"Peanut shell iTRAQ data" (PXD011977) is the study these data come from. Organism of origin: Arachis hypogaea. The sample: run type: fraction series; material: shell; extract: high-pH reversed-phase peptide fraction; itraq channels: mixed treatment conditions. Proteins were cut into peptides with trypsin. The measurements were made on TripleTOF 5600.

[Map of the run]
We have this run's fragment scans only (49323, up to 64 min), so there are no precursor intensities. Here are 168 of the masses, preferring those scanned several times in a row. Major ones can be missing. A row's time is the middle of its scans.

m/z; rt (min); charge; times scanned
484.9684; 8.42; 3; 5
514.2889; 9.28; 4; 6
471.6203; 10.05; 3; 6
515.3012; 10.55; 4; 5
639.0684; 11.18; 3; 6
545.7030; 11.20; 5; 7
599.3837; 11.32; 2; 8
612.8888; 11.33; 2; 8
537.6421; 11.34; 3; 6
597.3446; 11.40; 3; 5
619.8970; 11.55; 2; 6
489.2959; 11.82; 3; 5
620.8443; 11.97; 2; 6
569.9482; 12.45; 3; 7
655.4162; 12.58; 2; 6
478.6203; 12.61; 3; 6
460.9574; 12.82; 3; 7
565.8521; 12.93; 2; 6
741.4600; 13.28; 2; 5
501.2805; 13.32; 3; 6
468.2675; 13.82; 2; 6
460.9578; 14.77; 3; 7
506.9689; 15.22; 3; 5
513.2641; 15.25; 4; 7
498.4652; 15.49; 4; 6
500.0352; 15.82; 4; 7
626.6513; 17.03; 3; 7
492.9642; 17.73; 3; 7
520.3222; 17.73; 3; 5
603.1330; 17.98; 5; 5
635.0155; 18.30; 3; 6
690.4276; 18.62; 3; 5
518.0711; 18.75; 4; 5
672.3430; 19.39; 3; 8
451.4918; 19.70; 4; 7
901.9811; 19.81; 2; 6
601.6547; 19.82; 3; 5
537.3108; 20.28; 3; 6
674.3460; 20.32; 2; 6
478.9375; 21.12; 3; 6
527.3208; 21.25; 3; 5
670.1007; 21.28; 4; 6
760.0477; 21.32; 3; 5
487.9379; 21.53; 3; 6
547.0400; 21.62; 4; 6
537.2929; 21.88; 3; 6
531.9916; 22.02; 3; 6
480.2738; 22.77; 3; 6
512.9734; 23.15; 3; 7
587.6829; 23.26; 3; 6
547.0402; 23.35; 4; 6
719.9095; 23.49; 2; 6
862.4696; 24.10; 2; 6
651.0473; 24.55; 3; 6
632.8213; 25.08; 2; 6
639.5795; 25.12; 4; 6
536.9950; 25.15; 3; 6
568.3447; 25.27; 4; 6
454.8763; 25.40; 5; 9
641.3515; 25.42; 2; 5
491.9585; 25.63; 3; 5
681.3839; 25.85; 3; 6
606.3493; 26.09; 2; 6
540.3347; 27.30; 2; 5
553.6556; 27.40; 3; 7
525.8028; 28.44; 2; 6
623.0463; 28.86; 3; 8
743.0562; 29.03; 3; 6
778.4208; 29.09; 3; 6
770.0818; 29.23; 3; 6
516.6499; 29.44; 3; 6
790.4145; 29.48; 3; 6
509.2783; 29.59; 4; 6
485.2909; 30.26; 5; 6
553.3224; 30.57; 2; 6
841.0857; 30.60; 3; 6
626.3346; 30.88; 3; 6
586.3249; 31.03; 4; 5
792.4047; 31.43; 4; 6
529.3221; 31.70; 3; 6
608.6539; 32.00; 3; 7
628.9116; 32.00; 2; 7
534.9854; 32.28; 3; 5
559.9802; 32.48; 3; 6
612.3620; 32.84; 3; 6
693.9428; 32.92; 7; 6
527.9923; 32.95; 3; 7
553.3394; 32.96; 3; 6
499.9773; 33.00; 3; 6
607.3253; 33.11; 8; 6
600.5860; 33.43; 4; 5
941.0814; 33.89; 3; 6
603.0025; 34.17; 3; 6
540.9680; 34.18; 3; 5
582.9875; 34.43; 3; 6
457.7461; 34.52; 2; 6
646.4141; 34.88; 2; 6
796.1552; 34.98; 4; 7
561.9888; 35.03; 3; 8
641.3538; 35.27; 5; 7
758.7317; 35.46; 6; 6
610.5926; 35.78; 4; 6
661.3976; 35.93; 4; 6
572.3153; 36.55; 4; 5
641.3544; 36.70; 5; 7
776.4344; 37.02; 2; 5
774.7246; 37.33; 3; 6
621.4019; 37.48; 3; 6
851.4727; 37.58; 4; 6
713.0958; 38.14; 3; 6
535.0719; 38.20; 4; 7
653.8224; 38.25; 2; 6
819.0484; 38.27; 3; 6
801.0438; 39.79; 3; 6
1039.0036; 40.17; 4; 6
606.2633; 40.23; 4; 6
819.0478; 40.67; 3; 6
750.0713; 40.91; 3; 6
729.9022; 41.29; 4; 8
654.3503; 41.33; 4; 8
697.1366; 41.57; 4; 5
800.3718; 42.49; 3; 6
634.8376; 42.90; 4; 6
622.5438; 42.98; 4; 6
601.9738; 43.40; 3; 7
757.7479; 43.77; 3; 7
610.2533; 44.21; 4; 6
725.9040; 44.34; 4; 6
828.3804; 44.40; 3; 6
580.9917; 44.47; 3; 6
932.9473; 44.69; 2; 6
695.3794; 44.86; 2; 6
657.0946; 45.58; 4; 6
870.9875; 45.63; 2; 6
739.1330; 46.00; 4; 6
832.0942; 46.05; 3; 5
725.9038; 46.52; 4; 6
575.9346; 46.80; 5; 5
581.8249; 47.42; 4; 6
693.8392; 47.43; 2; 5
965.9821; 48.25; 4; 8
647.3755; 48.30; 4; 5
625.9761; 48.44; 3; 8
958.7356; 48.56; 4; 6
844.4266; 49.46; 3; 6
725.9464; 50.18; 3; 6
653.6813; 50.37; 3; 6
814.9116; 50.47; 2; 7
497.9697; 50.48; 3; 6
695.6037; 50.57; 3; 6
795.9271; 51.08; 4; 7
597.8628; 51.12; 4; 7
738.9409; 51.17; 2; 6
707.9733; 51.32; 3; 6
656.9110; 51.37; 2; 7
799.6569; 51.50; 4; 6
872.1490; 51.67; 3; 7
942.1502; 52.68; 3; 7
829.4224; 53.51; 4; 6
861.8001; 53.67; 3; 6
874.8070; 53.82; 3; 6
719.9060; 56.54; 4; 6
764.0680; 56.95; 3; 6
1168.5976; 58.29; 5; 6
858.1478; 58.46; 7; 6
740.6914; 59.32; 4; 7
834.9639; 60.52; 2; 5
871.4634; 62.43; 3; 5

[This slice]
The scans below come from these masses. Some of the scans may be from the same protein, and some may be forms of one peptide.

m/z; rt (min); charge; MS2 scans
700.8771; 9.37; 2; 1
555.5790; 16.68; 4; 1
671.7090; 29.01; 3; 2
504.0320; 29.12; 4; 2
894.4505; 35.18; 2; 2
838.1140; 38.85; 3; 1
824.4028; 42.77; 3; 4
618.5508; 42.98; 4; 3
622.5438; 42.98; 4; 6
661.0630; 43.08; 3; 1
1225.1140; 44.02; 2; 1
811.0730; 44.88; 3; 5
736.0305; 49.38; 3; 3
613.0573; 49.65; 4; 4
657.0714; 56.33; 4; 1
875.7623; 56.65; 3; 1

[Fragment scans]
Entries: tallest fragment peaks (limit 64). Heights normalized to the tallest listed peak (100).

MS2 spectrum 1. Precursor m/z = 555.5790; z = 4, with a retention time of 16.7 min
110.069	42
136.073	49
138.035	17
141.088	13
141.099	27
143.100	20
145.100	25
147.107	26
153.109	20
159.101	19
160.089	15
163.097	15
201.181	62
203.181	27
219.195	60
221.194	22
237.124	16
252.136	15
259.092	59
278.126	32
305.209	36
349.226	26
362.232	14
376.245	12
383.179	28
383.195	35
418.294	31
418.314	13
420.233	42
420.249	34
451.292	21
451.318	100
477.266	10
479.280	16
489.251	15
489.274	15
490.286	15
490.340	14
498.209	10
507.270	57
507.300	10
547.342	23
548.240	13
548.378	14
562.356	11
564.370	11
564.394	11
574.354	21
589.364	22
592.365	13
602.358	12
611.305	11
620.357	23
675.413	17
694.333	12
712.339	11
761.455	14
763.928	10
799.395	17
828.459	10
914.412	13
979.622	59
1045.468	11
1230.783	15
Identified fragments: 451.318: y(1) +K(itraq8), 564.394: y(2) +I, 418.294: b(1) +(itraq8)-L, 547.342: b(2) +E, 979.622: b(3) +K(itraq8), 574.354: b(5)²⁺ +PA, 763.928: b(8)²⁺ +TYD, 828.459: b(9)²⁺ +E, 477.266: y(5)-H2O²⁺, 1230.783: b(6)-H2O, 136.073: imm Y, 305.209: intact tag
Peptide candidates:
1. (itraq8)-LEK(itraq8)PATYDEIK(itraq8) - firm, 99%

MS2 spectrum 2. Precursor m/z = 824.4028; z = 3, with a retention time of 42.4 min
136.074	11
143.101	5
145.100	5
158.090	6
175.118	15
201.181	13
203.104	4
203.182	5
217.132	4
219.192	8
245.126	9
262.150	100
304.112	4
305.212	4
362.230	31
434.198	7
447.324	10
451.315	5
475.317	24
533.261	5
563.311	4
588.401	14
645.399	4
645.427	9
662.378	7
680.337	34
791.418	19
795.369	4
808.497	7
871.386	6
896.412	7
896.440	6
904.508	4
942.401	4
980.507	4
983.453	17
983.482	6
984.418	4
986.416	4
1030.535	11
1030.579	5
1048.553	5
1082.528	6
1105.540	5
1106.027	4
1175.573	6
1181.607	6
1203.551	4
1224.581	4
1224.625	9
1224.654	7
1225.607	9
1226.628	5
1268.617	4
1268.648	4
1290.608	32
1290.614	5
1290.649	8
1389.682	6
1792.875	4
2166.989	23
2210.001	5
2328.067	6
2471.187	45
Identified fragments: 175.118: y(1) +R, 262.150: y(2) +S, 434.198: y(4) +GD, 533.261: y(5) +V, 680.337: y(6) +F, 795.369: y(7) +D, 896.412: y(8) +T, 983.453: y(9) +S, 1082.528: y(10) +V, 942.401: y(17)²⁺, 362.230: b(1) +(itraq8)-G, 475.317: b(2) +I, 588.401: b(3) +L, 645.427: b(4) +G, 808.497: b(5) +Y, 1290.614: b(9), 1389.682: b(10) +V, 2210.001: b(18), 158.090: y(1)-NH3, 245.126: y(2)-NH3, 447.324: a(2), 2471.187: precursor, 304.112: int STD, 136.074: imm Y, 305.212: intact tag
Peptide candidates:
1. (itraq8)-GILGYTEDDVVSTDFVGDSR with a sodium ion in place of a proton (+21.982 Da); the site is not settled - good, 90%

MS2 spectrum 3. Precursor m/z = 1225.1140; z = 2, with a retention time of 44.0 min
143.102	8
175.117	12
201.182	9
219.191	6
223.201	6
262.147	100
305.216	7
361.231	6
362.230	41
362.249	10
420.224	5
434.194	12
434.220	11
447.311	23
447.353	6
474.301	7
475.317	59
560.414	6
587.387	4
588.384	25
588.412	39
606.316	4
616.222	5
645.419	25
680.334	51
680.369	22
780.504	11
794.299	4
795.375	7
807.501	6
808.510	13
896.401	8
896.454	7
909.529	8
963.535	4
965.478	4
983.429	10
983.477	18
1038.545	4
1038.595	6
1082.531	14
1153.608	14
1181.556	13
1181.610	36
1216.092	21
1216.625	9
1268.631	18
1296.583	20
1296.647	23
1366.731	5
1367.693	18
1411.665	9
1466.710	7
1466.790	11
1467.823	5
Relative to scan 2, the neutral mass is about 21.97 Da lighter. Shared peaks include that scan's b(4), y(1), y(2), y(4), y(6), y(7), y(8) and y(10). Shifted by that mass: that scan's b(9) to 1268.631, b(10) to 1367.693.
Identified fragments: 175.117: y(1) +R, 262.147: y(2) +S, 434.194: y(4) +GD, 680.334: y(6) +FV, 795.375: y(7) +D, 896.401: y(8) +T, 983.429: y(9) +S, 1082.531: y(10) +V, 1181.556: y(11) +V, 1296.583: y(12) +D, 362.230: b(1) +(itraq8)-G, 475.317: b(2) +I, 588.412: b(3) +L, 645.419: b(4) +G, 909.529: b(6) +YT, 1038.595: b(7) +E, 1153.608: b(8) +D, 1268.631: b(9) +D, 1367.693: b(10) +V, 1466.790: b(11) +V, 560.414: a(3), 1216.092: precursor-H2O²⁺
Peptide candidates:
1. (itraq8)-GILGYTEDDVVSTDFVGDSR - firm, 99%

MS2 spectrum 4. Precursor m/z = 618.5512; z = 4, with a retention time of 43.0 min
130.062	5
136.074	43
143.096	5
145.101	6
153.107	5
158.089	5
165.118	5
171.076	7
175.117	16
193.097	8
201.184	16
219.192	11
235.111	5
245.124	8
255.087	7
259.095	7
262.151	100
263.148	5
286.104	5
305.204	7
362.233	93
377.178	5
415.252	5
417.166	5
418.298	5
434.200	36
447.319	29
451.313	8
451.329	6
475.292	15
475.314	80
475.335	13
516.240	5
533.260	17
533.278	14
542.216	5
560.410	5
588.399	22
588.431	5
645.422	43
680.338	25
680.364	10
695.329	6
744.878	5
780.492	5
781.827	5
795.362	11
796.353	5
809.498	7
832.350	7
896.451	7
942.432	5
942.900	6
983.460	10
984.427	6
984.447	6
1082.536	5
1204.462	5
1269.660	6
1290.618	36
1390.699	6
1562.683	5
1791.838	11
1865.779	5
The same neutral mass as scan 2, in a different charge state. A modification may sit on another residue here, which would move the fragments between the two sites. Recurring here: scan 2's b(9), y(1), y(2), y(4), y(5), y(6), y(7) and y(9).
Identified fragments: 175.117: y(1) +R, 262.151: y(2) +S, 377.178: y(3) +D, 434.200: y(4) +G, 533.260: y(5) +V, 680.338: y(6) +F, 795.362: y(7) +D, 983.460: y(9) +ST, 1562.683: y(14), 781.827: y(14)²⁺, 832.350: y(15)²⁺ +T, 362.233: b(1) +(itraq8)-G, 475.314: b(2) +I, 588.399: b(3) +L, 645.422: b(4) +G, 1290.618: b(9), 1791.838: b(14), 245.124: y(2)-NH3, 417.166: y(4)-NH3, 516.240: y(5)-NH3, 1865.779: y(17)-H2O, 447.319: a(2), 560.410: a(3), 136.074: imm Y
Peptide candidates:
1. (itraq8)-GILGYTEDDVVSTDFVGDSR, carrying a sodium ion in place of a proton (+21.982 Da) at an undetermined site - good, 90%

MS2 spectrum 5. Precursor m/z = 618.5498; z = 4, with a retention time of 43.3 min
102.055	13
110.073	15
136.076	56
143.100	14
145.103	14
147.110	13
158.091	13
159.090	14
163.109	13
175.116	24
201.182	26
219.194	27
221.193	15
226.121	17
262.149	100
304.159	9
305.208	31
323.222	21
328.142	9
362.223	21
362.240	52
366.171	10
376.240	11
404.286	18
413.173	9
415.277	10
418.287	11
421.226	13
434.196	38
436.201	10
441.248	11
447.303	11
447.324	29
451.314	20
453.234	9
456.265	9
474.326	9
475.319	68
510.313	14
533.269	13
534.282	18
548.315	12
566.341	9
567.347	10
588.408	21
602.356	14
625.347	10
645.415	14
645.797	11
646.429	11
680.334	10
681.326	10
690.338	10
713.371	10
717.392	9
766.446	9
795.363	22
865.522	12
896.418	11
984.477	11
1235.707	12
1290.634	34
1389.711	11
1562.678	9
The same precursor as scan 4 and at about the same time. A modification may sit on another residue here, which would move the fragments between the two sites. Shared peaks include scan 4's b(9), y(1), y(2), y(4), y(5), y(6), y(7) and y(14).
Identified fragments: 175.116: y(1) +R, 262.149: y(2) +S, 434.196: y(4) +GD, 533.269: y(5) +V, 680.334: y(6) +F, 795.363: y(7) +D, 896.418: y(8) +T, 1562.678: y(14), 362.240: b(1) +(itraq8)-G, 475.319: b(2) +I, 588.408: b(3) +L, 645.415: b(4) +G, 1290.634: b(9), 158.091: y(1)-NH3, 447.324: a(2), 136.076: imm Y
Peptide candidates:
1. (itraq8)-GILGYTEDDVVSTDFVGDSR with a sodium ion in place of a proton (+21.982 Da) (unlocalised) - good, 90%

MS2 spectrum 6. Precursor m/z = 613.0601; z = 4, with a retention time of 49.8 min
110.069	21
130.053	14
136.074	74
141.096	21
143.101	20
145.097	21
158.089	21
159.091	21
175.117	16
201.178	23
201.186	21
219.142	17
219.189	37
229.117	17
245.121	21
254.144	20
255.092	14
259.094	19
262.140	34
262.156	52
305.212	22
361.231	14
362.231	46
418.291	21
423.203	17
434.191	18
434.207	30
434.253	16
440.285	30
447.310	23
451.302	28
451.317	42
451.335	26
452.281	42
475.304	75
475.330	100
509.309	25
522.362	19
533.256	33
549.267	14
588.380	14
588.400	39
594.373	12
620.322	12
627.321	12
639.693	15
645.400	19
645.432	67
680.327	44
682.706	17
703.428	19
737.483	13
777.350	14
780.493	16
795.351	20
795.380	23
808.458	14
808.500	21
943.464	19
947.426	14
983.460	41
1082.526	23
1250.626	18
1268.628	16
Same neutral mass as scan 3, at another charge, but 6 min later. Recurring here: scan 3's b(1), b(3), b(4), b(9), y(1), y(6) and y(10).
Identified fragments: 175.117: y(1) +R, 262.156: y(2) +S, 434.207: y(4) +GD, 680.327: y(6) +FV, 795.351: y(7) +D, 983.460: y(9) +ST, 1082.526: y(10) +V, 362.231: b(1) +(itraq8)-G, 588.400: b(3) +IL, 645.432: b(4) +G, 808.500: b(5) +Y, 1268.628: b(9), 245.121: y(2)-NH3, 777.350: y(7)-H2O, 533.256: y(10)-NH3²⁺, 1250.626: b(9)-H2O, 780.493: a(5), 136.074: imm Y, 305.212: intact tag
Peptide candidates:
1. (itraq8)-GILGYTEDDVVSTDFVGDSR - firm, 99%

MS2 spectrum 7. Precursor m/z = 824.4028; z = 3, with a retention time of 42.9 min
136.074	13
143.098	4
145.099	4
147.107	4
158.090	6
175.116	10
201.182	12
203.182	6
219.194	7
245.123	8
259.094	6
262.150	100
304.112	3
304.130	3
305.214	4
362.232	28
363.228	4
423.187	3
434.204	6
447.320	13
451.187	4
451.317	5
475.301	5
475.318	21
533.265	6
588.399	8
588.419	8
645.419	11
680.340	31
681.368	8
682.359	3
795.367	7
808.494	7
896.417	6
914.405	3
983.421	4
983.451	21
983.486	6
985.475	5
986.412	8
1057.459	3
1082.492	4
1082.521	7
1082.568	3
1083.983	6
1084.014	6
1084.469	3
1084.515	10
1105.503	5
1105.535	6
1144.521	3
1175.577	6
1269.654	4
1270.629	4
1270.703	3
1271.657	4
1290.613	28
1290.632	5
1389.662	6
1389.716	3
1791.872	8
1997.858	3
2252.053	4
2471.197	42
Same precursor as scan 2. A modification may sit on another residue here, which would move the fragments between the two sites. Recurring here: scan 2's y(2), y(4), y(5), y(6), y(7), y(8), y(9) and y(10).
Identified fragments: 175.116: y(1) +R, 262.150: y(2) +S, 434.204: y(4) +GD, 533.265: y(5) +V, 680.340: y(6) +F, 795.367: y(7) +D, 896.417: y(8) +T, 983.451: y(9) +S, 1082.521: y(10) +V, 362.232: b(1) +(itraq8)-G, 475.318: b(2) +I, 588.399: b(3) +L, 645.419: b(4) +G, 808.494: b(5) +Y, 1175.577: b(8) +TE(na)D, 1290.613: b(9) +D, 1389.662: b(10) +V, 1791.872: b(14), 158.090: y(1)-NH3, 245.123: y(2)-NH3, 447.320: a(2), 2471.197: precursor, 304.112: int STD, 136.074: imm Y, 305.214: intact tag
Peptide candidates:
1. (itraq8)-GILGYTEDDVVSTDFVGDSR with a sodium ion in place of a proton (+21.982 Da); the site is not settled - good, 90%

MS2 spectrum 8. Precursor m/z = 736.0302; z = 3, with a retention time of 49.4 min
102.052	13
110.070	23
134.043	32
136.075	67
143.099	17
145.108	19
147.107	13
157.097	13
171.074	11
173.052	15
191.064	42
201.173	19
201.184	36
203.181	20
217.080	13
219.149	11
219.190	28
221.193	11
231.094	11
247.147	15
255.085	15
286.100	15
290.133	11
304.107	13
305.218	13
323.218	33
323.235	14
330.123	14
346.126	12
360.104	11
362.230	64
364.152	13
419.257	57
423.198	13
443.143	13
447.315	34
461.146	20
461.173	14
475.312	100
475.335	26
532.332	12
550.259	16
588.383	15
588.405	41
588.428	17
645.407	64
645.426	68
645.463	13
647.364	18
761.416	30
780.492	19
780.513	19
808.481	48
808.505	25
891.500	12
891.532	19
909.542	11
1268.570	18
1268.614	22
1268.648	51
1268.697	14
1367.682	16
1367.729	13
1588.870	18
Against scan 6, the neutral mass is about 243.14 Da lighter. Shared peaks include that scan's b(1), b(3), b(4), b(5) and b(9). Moved by the same mass: scan 6's y(4) to 191.064 (y(2) here).
Identified fragments: 134.043: y(1) +D, 191.064: y(2) +G, 290.133: y(3) +V, 362.230: b(1) +(itraq8)-G, 475.312: b(2) +I, 588.405: b(3) +L, 645.426: b(4) +G, 808.481: b(5) +Y, 909.542: b(6) +T, 1268.648: b(9) +EDD, 1367.682: b(10) +V, 173.052: y(2)-H2O, 891.532: b(6)-H2O, 447.315: a(2), 157.097: int VG, 217.080: int TD, 231.094: int TE, 461.146: int TEDD, 136.075: imm Y
Peptide candidates:
1. (itraq8)-GILGYTEDDVVSTDFVGD - firm, 99%

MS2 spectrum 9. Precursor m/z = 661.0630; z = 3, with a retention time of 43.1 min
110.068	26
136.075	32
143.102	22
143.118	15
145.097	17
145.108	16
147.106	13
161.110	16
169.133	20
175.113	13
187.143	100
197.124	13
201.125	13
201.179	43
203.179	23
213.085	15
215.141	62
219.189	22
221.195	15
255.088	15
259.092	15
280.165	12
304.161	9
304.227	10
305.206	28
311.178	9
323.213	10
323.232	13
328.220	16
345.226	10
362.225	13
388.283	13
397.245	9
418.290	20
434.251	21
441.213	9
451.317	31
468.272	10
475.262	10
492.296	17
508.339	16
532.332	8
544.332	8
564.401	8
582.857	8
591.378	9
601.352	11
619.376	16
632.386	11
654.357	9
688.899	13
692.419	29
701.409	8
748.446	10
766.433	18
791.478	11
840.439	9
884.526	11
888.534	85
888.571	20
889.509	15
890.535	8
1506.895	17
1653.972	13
Identified fragments: 345.226: y(3) +GIR, 492.296: y(4) +F, 692.419: y(6) +TV, 791.478: y(7) +V, 888.534: y(8) +P, 1506.895: y(11) +GEK(itraq8), 1653.972: y(12) +F, 215.141: b(2) +TL, 328.220: b(3) +L, 475.262: y(4)-NH3, 187.143: a(2), 397.245: int PVTV, 619.376: int GEK(itraq8)
Peptide candidates:
1. TLLFGEK(itraq8)PVTVFGIR - firm, 99%

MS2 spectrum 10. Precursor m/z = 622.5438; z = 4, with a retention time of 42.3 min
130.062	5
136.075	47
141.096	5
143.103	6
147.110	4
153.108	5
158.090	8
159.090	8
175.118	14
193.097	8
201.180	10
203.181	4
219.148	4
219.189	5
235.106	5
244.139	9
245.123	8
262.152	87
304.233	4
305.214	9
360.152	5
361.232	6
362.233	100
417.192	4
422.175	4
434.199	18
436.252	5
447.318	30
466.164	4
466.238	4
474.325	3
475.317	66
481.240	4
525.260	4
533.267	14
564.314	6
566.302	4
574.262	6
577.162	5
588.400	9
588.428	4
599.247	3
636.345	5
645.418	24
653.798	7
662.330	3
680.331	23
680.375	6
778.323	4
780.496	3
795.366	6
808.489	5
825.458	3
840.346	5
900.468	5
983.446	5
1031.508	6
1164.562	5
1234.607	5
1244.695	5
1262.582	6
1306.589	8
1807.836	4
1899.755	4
Compared with scan 3, the neutral mass is about 37.93 Da heavier. The peaks in common include scan 3's b(3), b(4), y(1), y(2), y(4), y(6), y(7) and y(9). Moved by the same mass: that scan's b(9) to 1306.589.
Identified fragments: 175.118: y(1) +R, 262.152: y(2) +S, 434.199: y(4) +GD, 533.267: y(5) +V, 680.331: y(6) +F, 795.366: y(7) +D, 983.446: y(9) +ST, 840.346: y(15)²⁺, 1899.755: y(17) +GY, 362.233: b(1) +(itraq8)-G, 475.317: b(2) +I, 588.400: b(3) +L, 645.418: b(4) +G, 808.489: b(5) +Y, 1306.589: b(9), 1807.836: b(14), 158.090: y(1)-NH3, 244.139: y(2)-H2O, 245.123: y(2)-NH3, 360.152: y(3)-NH3, 662.330: y(6)-H2O, 778.323: y(7)-NH3, 1164.562: y(11)-NH3, 447.318: a(2), 780.496: a(5), 136.075: imm Y, 305.214: intact tag
Peptide candidates:
1. (itraq8)-GILGYTEDDVVSTDFVGDSR plus a calcium ion in place of two protons (+37.947 Da), site not determined - good, 90%

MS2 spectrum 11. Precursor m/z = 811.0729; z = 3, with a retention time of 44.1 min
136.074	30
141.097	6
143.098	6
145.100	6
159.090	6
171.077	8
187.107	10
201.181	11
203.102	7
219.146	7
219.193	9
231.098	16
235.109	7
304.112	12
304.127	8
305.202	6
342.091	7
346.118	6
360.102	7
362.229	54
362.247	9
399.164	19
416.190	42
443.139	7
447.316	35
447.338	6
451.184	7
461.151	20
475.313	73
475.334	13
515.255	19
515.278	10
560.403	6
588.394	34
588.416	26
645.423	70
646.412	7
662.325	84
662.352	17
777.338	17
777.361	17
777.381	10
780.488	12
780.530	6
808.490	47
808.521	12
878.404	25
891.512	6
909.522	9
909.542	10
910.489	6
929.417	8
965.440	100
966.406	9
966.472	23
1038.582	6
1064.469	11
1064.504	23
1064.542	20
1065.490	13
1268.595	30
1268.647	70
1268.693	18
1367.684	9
Compared with scan 6, this peptide measures about 18.01 Da lighter. Shared peaks include scan 6's b(1), b(3), b(4), b(5) and b(9). Moved by the same mass: scan 6's y(4) to 416.190, y(6) to 662.325, y(9) to 965.440, y(10) to 1064.504.
Identified fragments: 416.190: y(4), 515.255: y(5) +V, 662.325: y(6) +F, 777.361: y(7) +D, 878.404: y(8) +T, 965.440: y(9) +S, 1064.504: y(10) +V, 362.229: b(1) +(itraq8)-G, 475.313: b(2) +I, 588.394: b(3) +L, 645.423: b(4) +G, 808.490: b(5) +Y, 909.542: b(6) +T, 1038.582: b(7) +E, 1268.647: b(9) +DD, 1367.684: b(10) +V, 399.164: y(4)-NH3, 891.512: b(6)-H2O, 447.316: a(2), 560.403: a(3), 187.107: int VS, 203.102: int TE-CO, 231.098: int TE, 304.112: int STD, 360.102: int EDD, 451.184: int GYTE, 461.151: int TEDD, 136.074: imm Y
Peptide candidates:
1. (itraq8)-GILGYTEDDVVSTDFVGD(-h2o)SR - fair, 70%
2. (itraq8)-GILGYTEDDVVSTDFVGDS(-h2o)R - speculative, 15%

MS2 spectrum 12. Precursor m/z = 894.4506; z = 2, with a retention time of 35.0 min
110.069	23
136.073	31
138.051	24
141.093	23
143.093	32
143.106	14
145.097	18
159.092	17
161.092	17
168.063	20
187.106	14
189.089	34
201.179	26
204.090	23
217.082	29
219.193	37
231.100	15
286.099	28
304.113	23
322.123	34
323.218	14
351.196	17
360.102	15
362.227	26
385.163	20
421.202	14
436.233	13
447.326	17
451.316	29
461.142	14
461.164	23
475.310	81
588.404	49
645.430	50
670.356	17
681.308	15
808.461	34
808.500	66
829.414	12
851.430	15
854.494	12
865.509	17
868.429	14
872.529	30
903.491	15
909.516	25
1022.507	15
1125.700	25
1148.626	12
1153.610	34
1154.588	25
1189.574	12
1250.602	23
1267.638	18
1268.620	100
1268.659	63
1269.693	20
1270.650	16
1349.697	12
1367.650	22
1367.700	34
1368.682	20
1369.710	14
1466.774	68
Relative to scan 8, the neutral mass is about 418.18 Da lighter. Shared peaks include scan 8's b(2), b(3), b(4), b(9) and b(10).
Identified fragments: 322.123: y(3) +STD, 475.310: b(2) +(itraq8)-GI, 588.404: b(3) +L, 645.430: b(4) +G, 808.500: b(5) +Y, 1153.610: b(8) +TED, 1268.620: b(9) +D, 1367.700: b(10) +V, 1466.774: b(11) +V, 217.082: y(2)-H2O, 304.113: y(3)-H2O, 1250.602: b(9)-H2O, 1349.697: b(10)-H2O, 447.326: a(2), 360.102: int EDD, 136.073: imm Y
Peptide candidates:
1. (itraq8)-GILGYTEDDVVSTD - firm, 99%

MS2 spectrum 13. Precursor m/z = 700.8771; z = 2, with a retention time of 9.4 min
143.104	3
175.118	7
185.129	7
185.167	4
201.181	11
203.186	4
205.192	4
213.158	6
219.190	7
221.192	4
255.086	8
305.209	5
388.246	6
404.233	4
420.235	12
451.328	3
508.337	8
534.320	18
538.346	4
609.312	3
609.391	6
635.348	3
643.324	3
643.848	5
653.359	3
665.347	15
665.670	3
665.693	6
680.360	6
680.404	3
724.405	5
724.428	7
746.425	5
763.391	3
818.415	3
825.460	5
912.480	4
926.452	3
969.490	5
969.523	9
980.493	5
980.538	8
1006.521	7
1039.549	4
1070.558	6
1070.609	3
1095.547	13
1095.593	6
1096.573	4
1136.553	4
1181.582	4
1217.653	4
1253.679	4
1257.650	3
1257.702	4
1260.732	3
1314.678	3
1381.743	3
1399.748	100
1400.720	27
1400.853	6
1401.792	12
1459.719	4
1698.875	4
Identified fragments: 175.118: y(1) +R, 420.235: b(1) +(itraq8)-D, 763.391: b(4) +TQN, 926.452: b(5) +Y, 1039.549: b(6) +L, 1399.748: precursor
Peptide candidates:
1. (itraq8)-DTQNYLVSR picked at isotope +1 - fair, 65%

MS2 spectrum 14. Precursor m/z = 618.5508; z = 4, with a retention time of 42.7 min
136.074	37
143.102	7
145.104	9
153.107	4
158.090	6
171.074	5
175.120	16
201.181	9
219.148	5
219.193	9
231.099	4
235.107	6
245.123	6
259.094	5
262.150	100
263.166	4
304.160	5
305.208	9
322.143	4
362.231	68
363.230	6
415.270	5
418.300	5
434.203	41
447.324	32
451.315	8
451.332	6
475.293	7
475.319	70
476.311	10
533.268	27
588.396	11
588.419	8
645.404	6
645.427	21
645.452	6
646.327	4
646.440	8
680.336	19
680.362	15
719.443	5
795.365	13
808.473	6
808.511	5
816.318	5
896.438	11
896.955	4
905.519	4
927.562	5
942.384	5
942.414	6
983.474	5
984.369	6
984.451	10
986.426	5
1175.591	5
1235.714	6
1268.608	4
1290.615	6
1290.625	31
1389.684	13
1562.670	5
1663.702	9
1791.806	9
The same precursor as scan 4 and at about the same time. Recurring here: that scan's b(9), y(1), y(2), y(4), y(5), y(6), y(7) and y(14).
Identified fragments: 175.120: y(1) +R, 262.150: y(2) +S, 434.203: y(4) +GD, 533.268: y(5) +V, 680.336: y(6) +F, 795.365: y(7) +D, 1562.670: y(14), 1663.702: y(15) +T, 942.414: y(17)²⁺ +GY, 362.231: b(1) +(itraq8)-G, 475.319: b(2) +I, 588.396: b(3) +L, 645.427: b(4) +G, 808.473: b(5) +Y, 1175.591: b(8) +TED(na), 1290.615: b(9) +D, 1389.684: b(10) +V, 158.090: y(1)-NH3, 245.123: y(2)-NH3, 447.324: a(2), 231.099: int TE, 322.143: int GYT, 136.074: imm Y
Peptide candidates:
1. (itraq8)-GILGYTEDDVVSTDFVGDSR, carrying a sodium ion in place of a proton (+21.982 Da) at an undetermined site - good, 90%

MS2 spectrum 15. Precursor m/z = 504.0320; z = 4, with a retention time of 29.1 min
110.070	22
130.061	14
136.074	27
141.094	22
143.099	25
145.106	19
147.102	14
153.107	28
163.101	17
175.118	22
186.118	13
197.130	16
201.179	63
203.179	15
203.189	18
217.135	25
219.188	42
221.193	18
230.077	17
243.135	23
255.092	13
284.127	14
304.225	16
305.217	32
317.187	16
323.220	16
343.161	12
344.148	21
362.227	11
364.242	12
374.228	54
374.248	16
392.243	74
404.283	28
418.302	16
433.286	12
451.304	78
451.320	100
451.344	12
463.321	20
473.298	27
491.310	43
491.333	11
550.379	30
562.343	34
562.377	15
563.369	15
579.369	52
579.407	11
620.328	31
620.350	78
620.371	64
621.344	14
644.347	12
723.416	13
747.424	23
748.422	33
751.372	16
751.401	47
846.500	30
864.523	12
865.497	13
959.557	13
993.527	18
Identified fragments: 451.320: y(1) +K(itraq8), 579.369: y(2) +Q, 392.243: b(1) +(itraq8)-S, 491.310: b(2) +V, 620.350: b(3) +E, 751.401: b(4) +M, 993.527: b(6) +LE, 562.343: y(2)-NH3, 473.298: b(2)-H2O, 463.321: a(2), 343.161: int LDN
Peptide candidates:
1. (itraq8)-SVEMLELDNVQK(itraq8) - firm, 99%

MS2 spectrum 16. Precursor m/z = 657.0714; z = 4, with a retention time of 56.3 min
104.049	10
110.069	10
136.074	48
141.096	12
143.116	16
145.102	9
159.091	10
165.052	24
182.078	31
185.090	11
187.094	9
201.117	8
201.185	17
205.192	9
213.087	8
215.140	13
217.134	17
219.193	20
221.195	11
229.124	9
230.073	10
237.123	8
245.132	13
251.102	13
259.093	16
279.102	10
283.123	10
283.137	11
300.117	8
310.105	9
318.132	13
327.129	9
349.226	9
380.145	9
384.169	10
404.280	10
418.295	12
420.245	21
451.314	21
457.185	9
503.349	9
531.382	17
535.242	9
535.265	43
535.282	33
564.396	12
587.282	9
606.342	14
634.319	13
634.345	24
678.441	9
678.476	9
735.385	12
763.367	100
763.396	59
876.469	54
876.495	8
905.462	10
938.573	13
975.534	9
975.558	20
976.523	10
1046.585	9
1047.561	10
Identified fragments: 182.078: y(1) +Y, 283.123: y(2) +T, 420.245: b(1) +(itraq8)-D, 535.265: b(2) +D, 634.345: b(3) +V, 763.367: b(4) +E, 876.469: b(5) +L, 975.534: b(6) +V, 1046.585: b(7) +A, 606.342: a(3), 735.385: a(4), 318.132: int TTD, 327.129: int NDP, 380.145: int TDY, 136.074: imm Y
Peptide candidates:
1. (itraq8)-DDVELVAVNDPFITTDYMTY - good, 90%

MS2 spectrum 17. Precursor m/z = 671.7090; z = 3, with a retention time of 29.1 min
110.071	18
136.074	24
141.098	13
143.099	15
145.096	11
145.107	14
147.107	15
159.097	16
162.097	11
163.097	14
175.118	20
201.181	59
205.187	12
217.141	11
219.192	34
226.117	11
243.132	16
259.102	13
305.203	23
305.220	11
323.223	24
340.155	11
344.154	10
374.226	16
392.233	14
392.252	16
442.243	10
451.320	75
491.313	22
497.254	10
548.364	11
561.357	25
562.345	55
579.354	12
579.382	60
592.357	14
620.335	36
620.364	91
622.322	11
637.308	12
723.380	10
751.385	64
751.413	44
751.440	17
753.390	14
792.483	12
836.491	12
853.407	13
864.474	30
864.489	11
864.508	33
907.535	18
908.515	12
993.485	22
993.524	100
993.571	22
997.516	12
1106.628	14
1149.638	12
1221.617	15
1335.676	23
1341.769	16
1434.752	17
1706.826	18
The same neutral mass as scan 15, at another charge and at about the same time. Recurring here: that scan's b(1), b(2), b(3), b(4), b(6), y(1) and y(2).
Identified fragments: 451.320: y(1) +K(itraq8), 579.382: y(2) +Q, 792.483: y(4) +NV, 1149.638: y(7) +ELD, 392.252: b(1) +(itraq8)-S, 491.313: b(2) +V, 620.364: b(3) +E, 751.385: b(4) +M, 864.474: b(5) +L, 993.524: b(6) +E, 1106.628: b(7) +L, 1221.617: b(8) +D, 1335.676: b(9) +N, 1434.752: b(10) +V, 562.345: y(2)-NH3, 753.390: y(10)-NH3²⁺, 592.357: a(3), 836.491: a(5)
Peptide candidates:
1. (itraq8)-SVEMLELDNVQK(itraq8) - firm, 99%

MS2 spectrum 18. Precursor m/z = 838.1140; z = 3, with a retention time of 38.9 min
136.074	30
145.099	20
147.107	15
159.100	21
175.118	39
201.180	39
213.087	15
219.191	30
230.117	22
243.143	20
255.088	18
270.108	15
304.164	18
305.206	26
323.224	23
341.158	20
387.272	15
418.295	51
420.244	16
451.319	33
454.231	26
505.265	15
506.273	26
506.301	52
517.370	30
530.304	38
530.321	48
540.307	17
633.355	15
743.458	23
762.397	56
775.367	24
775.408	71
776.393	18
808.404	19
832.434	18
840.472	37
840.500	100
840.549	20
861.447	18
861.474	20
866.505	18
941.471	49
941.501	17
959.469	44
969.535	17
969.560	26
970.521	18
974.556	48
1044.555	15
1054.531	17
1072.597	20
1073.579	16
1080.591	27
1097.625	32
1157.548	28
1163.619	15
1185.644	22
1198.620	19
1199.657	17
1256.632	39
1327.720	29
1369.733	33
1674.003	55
Identified fragments: 175.118: y(1) +R, 387.272: y(3) +LV, 840.500: y(7), 969.535: y(8) +E, 1198.620: y(10) +TQ, 959.469: b(7), 1185.644: b(9) +IL, 243.143: y(4)-NH3²⁺, 941.471: b(7)-H2O, 1054.531: b(8)-H2O, 832.434: precursor-NH3³⁺
Peptide candidates:
1. (itraq8)-SNPGDPSILETQEPLQDLVR - good, 90%

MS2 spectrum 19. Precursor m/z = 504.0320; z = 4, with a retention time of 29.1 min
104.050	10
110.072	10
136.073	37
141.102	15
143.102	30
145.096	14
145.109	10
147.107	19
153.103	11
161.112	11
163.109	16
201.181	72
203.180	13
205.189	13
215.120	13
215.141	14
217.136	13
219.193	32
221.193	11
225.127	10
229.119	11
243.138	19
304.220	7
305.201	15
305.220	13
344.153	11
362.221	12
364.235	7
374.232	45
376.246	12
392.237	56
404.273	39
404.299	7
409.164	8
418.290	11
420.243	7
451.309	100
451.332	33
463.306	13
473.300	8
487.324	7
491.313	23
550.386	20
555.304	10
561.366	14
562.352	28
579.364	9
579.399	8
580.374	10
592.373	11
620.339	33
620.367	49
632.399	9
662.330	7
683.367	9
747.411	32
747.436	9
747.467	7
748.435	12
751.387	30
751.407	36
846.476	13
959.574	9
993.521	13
The same precursor as scan 15 and at about the same time. Recurring here: scan 15's b(1), b(2), b(4) and b(6).
Identified fragments: 392.237: b(1) +(itraq8)-S, 491.313: b(2) +V, 620.367: b(3) +E, 751.387: b(4) +M, 993.521: b(6) +LE, 561.366: y(2)-H2O, 562.352: y(2)-NH3, 473.300: b(2)-H2O, 846.476: b(5)-H2O
Peptide candidates:
1. (itraq8)-SVEMLELDNVQK(itraq8) - good, 90%

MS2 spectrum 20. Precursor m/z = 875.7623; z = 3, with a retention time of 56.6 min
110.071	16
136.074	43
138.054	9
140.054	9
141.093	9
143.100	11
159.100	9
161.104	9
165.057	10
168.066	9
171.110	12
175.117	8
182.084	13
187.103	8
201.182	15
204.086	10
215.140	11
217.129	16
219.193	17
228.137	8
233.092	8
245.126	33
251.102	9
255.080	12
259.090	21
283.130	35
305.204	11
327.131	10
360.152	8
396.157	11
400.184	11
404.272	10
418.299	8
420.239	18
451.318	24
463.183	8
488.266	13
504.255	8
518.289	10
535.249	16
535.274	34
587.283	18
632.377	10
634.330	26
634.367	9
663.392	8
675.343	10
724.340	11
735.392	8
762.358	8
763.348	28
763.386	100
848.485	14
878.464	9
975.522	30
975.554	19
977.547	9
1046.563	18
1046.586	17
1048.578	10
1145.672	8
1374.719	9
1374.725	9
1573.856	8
The same neutral mass as scan 16, at another charge and at about the same time. Recurring here: scan 16's b(1), b(2), b(3), b(6), b(7), y(1) and y(2).
Identified fragments: 182.084: y(1) +Y, 283.130: y(2) +T, 420.239: b(1) +(itraq8)-D, 535.274: b(2) +D, 634.330: b(3) +V, 763.386: b(4) +E, 975.522: b(6) +LV, 1046.563: b(7) +A, 1374.719: b(10) +VND, 396.157: y(3)-H2O, 327.131: int NDP, 400.184: int AVND, 136.074: imm Y
Peptide candidates:
1. (itraq8)-DDVELVAVNDPFITTDYMTY - good, 90%

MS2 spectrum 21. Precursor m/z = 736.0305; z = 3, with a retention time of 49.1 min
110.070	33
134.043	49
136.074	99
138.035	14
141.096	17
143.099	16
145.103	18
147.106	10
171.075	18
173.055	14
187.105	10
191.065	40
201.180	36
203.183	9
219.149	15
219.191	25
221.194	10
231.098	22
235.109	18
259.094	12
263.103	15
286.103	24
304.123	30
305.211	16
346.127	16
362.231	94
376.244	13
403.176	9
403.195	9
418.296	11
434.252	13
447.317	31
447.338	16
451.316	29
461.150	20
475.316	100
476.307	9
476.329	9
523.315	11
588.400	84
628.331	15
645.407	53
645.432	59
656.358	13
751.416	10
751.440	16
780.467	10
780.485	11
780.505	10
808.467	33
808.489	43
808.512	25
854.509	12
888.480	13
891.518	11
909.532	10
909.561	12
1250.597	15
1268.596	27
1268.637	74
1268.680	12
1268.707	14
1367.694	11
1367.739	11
The same precursor as scan 8 and at about the same time. Recurring here: scan 8's b(3), b(4), b(5), b(6), b(9), b(10), y(1) and y(2).
Identified fragments: 134.043: y(1) +D, 191.065: y(2) +G, 362.231: b(1) +(itraq8)-G, 475.316: b(2) +I, 588.400: b(3) +L, 645.432: b(4) +G, 808.489: b(5) +Y, 909.532: b(6) +T, 1268.637: b(9) +EDD, 1367.694: b(10) +V, 173.055: y(2)-H2O, 891.518: b(6)-H2O, 1250.597: b(9)-H2O, 447.317: a(2), 780.485: a(5), 187.105: int VS, 231.098: int TE, 235.109: int DF-CO, 263.103: int DF, 461.150: int TEDD, 136.074: imm Y, 305.211: intact tag
Peptide candidates:
1. (itraq8)-GILGYTEDDVVSTDFVGD - firm, 99%

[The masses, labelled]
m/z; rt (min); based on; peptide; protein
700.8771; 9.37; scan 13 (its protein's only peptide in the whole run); (itraq8)-DTQNYLVSR picked at isotope +1 (uncertain); RNase H type-1 domain-containing protein (A0A444ZV69), if the peptide is right (rests on one peptide)
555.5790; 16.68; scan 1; (itraq8)-LEK(itraq8)PATYDEIK(itraq8); Glyceraldehyde-3-phosphate dehydrogenase (A0A444XWG6)
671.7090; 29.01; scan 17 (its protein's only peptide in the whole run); (itraq8)-SVEMLELDNVQK(itraq8); RNase H type-1 domain-containing protein (A0A444ZV69) (rests on one peptide)
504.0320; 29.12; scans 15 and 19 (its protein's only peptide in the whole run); (itraq8)-SVEMLELDNVQK(itraq8); RNase H type-1 domain-containing protein (A0A444ZV69) (rests on one peptide)
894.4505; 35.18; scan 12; (itraq8)-GILGYTEDDVVSTD; Glyceraldehyde-3-phosphate dehydrogenase (A0A444XWG6)
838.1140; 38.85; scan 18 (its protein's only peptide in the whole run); (itraq8)-SNPGDPSILETQEPLQDLVR; DEUBAD domain-containing protein (A0A445BW34) (rests on one peptide)
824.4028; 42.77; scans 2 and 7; (itraq8)-GILGYTEDDVVSTDFVGDSR + a sodium ion in place of a proton (+21.982 Da) (site open); Glyceraldehyde-3-phosphate dehydrogenase (A0A444XWG6)
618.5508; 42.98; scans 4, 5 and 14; (itraq8)-GILGYTEDDVVSTDFVGDSR and a sodium ion in place of a proton (+21.982 Da), position not fixed by the fragments; Glyceraldehyde-3-phosphate dehydrogenase (A0A444XWG6)
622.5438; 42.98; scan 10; (itraq8)-GILGYTEDDVVSTDFVGDSR with a calcium ion in place of two protons (+37.947 Da); the site is not settled; Glyceraldehyde-3-phosphate dehydrogenase (A0A444XWG6)
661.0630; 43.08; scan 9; TLLFGEK(itraq8)PVTVFGIR; Glyceraldehyde-3-phosphate dehydrogenase (A0A444XWG6)
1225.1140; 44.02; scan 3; (itraq8)-GILGYTEDDVVSTDFVGDSR; Glyceraldehyde-3-phosphate dehydrogenase (A0A444XWG6)
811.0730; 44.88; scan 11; (itraq8)-GILGYTEDDVVSTDFVGD(-h2o)SR (site uncertain); Glyceraldehyde-3-phosphate dehydrogenase (A0A444XWG6)
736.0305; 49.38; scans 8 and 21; (itraq8)-GILGYTEDDVVSTDFVGD; Glyceraldehyde-3-phosphate dehydrogenase (A0A444XWG6)
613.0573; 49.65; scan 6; (itraq8)-GILGYTEDDVVSTDFVGDSR; Glyceraldehyde-3-phosphate dehydrogenase (A0A444XWG6)
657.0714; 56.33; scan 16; (itraq8)-DDVELVAVNDPFITTDYMTY; Glyceraldehyde-3-phosphate dehydrogenase (A0A444XWG6)
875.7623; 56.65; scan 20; (itraq8)-DDVELVAVNDPFITTDYMTY; Glyceraldehyde-3-phosphate dehydrogenase (A0A444XWG6)

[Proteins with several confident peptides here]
- Scans 1, 2, 3, 4, 5, 6, 7, 8, 9, 10, 11, 12, 14, 16, 20 and 21: 6 peptides of Glyceraldehyde-3-phosphate dehydrogenase (Ahy_B08g088981, A0A444XWG6). These scans cover residues 26-45, 68-82, 251-261 and 274-293 of its 336 residues.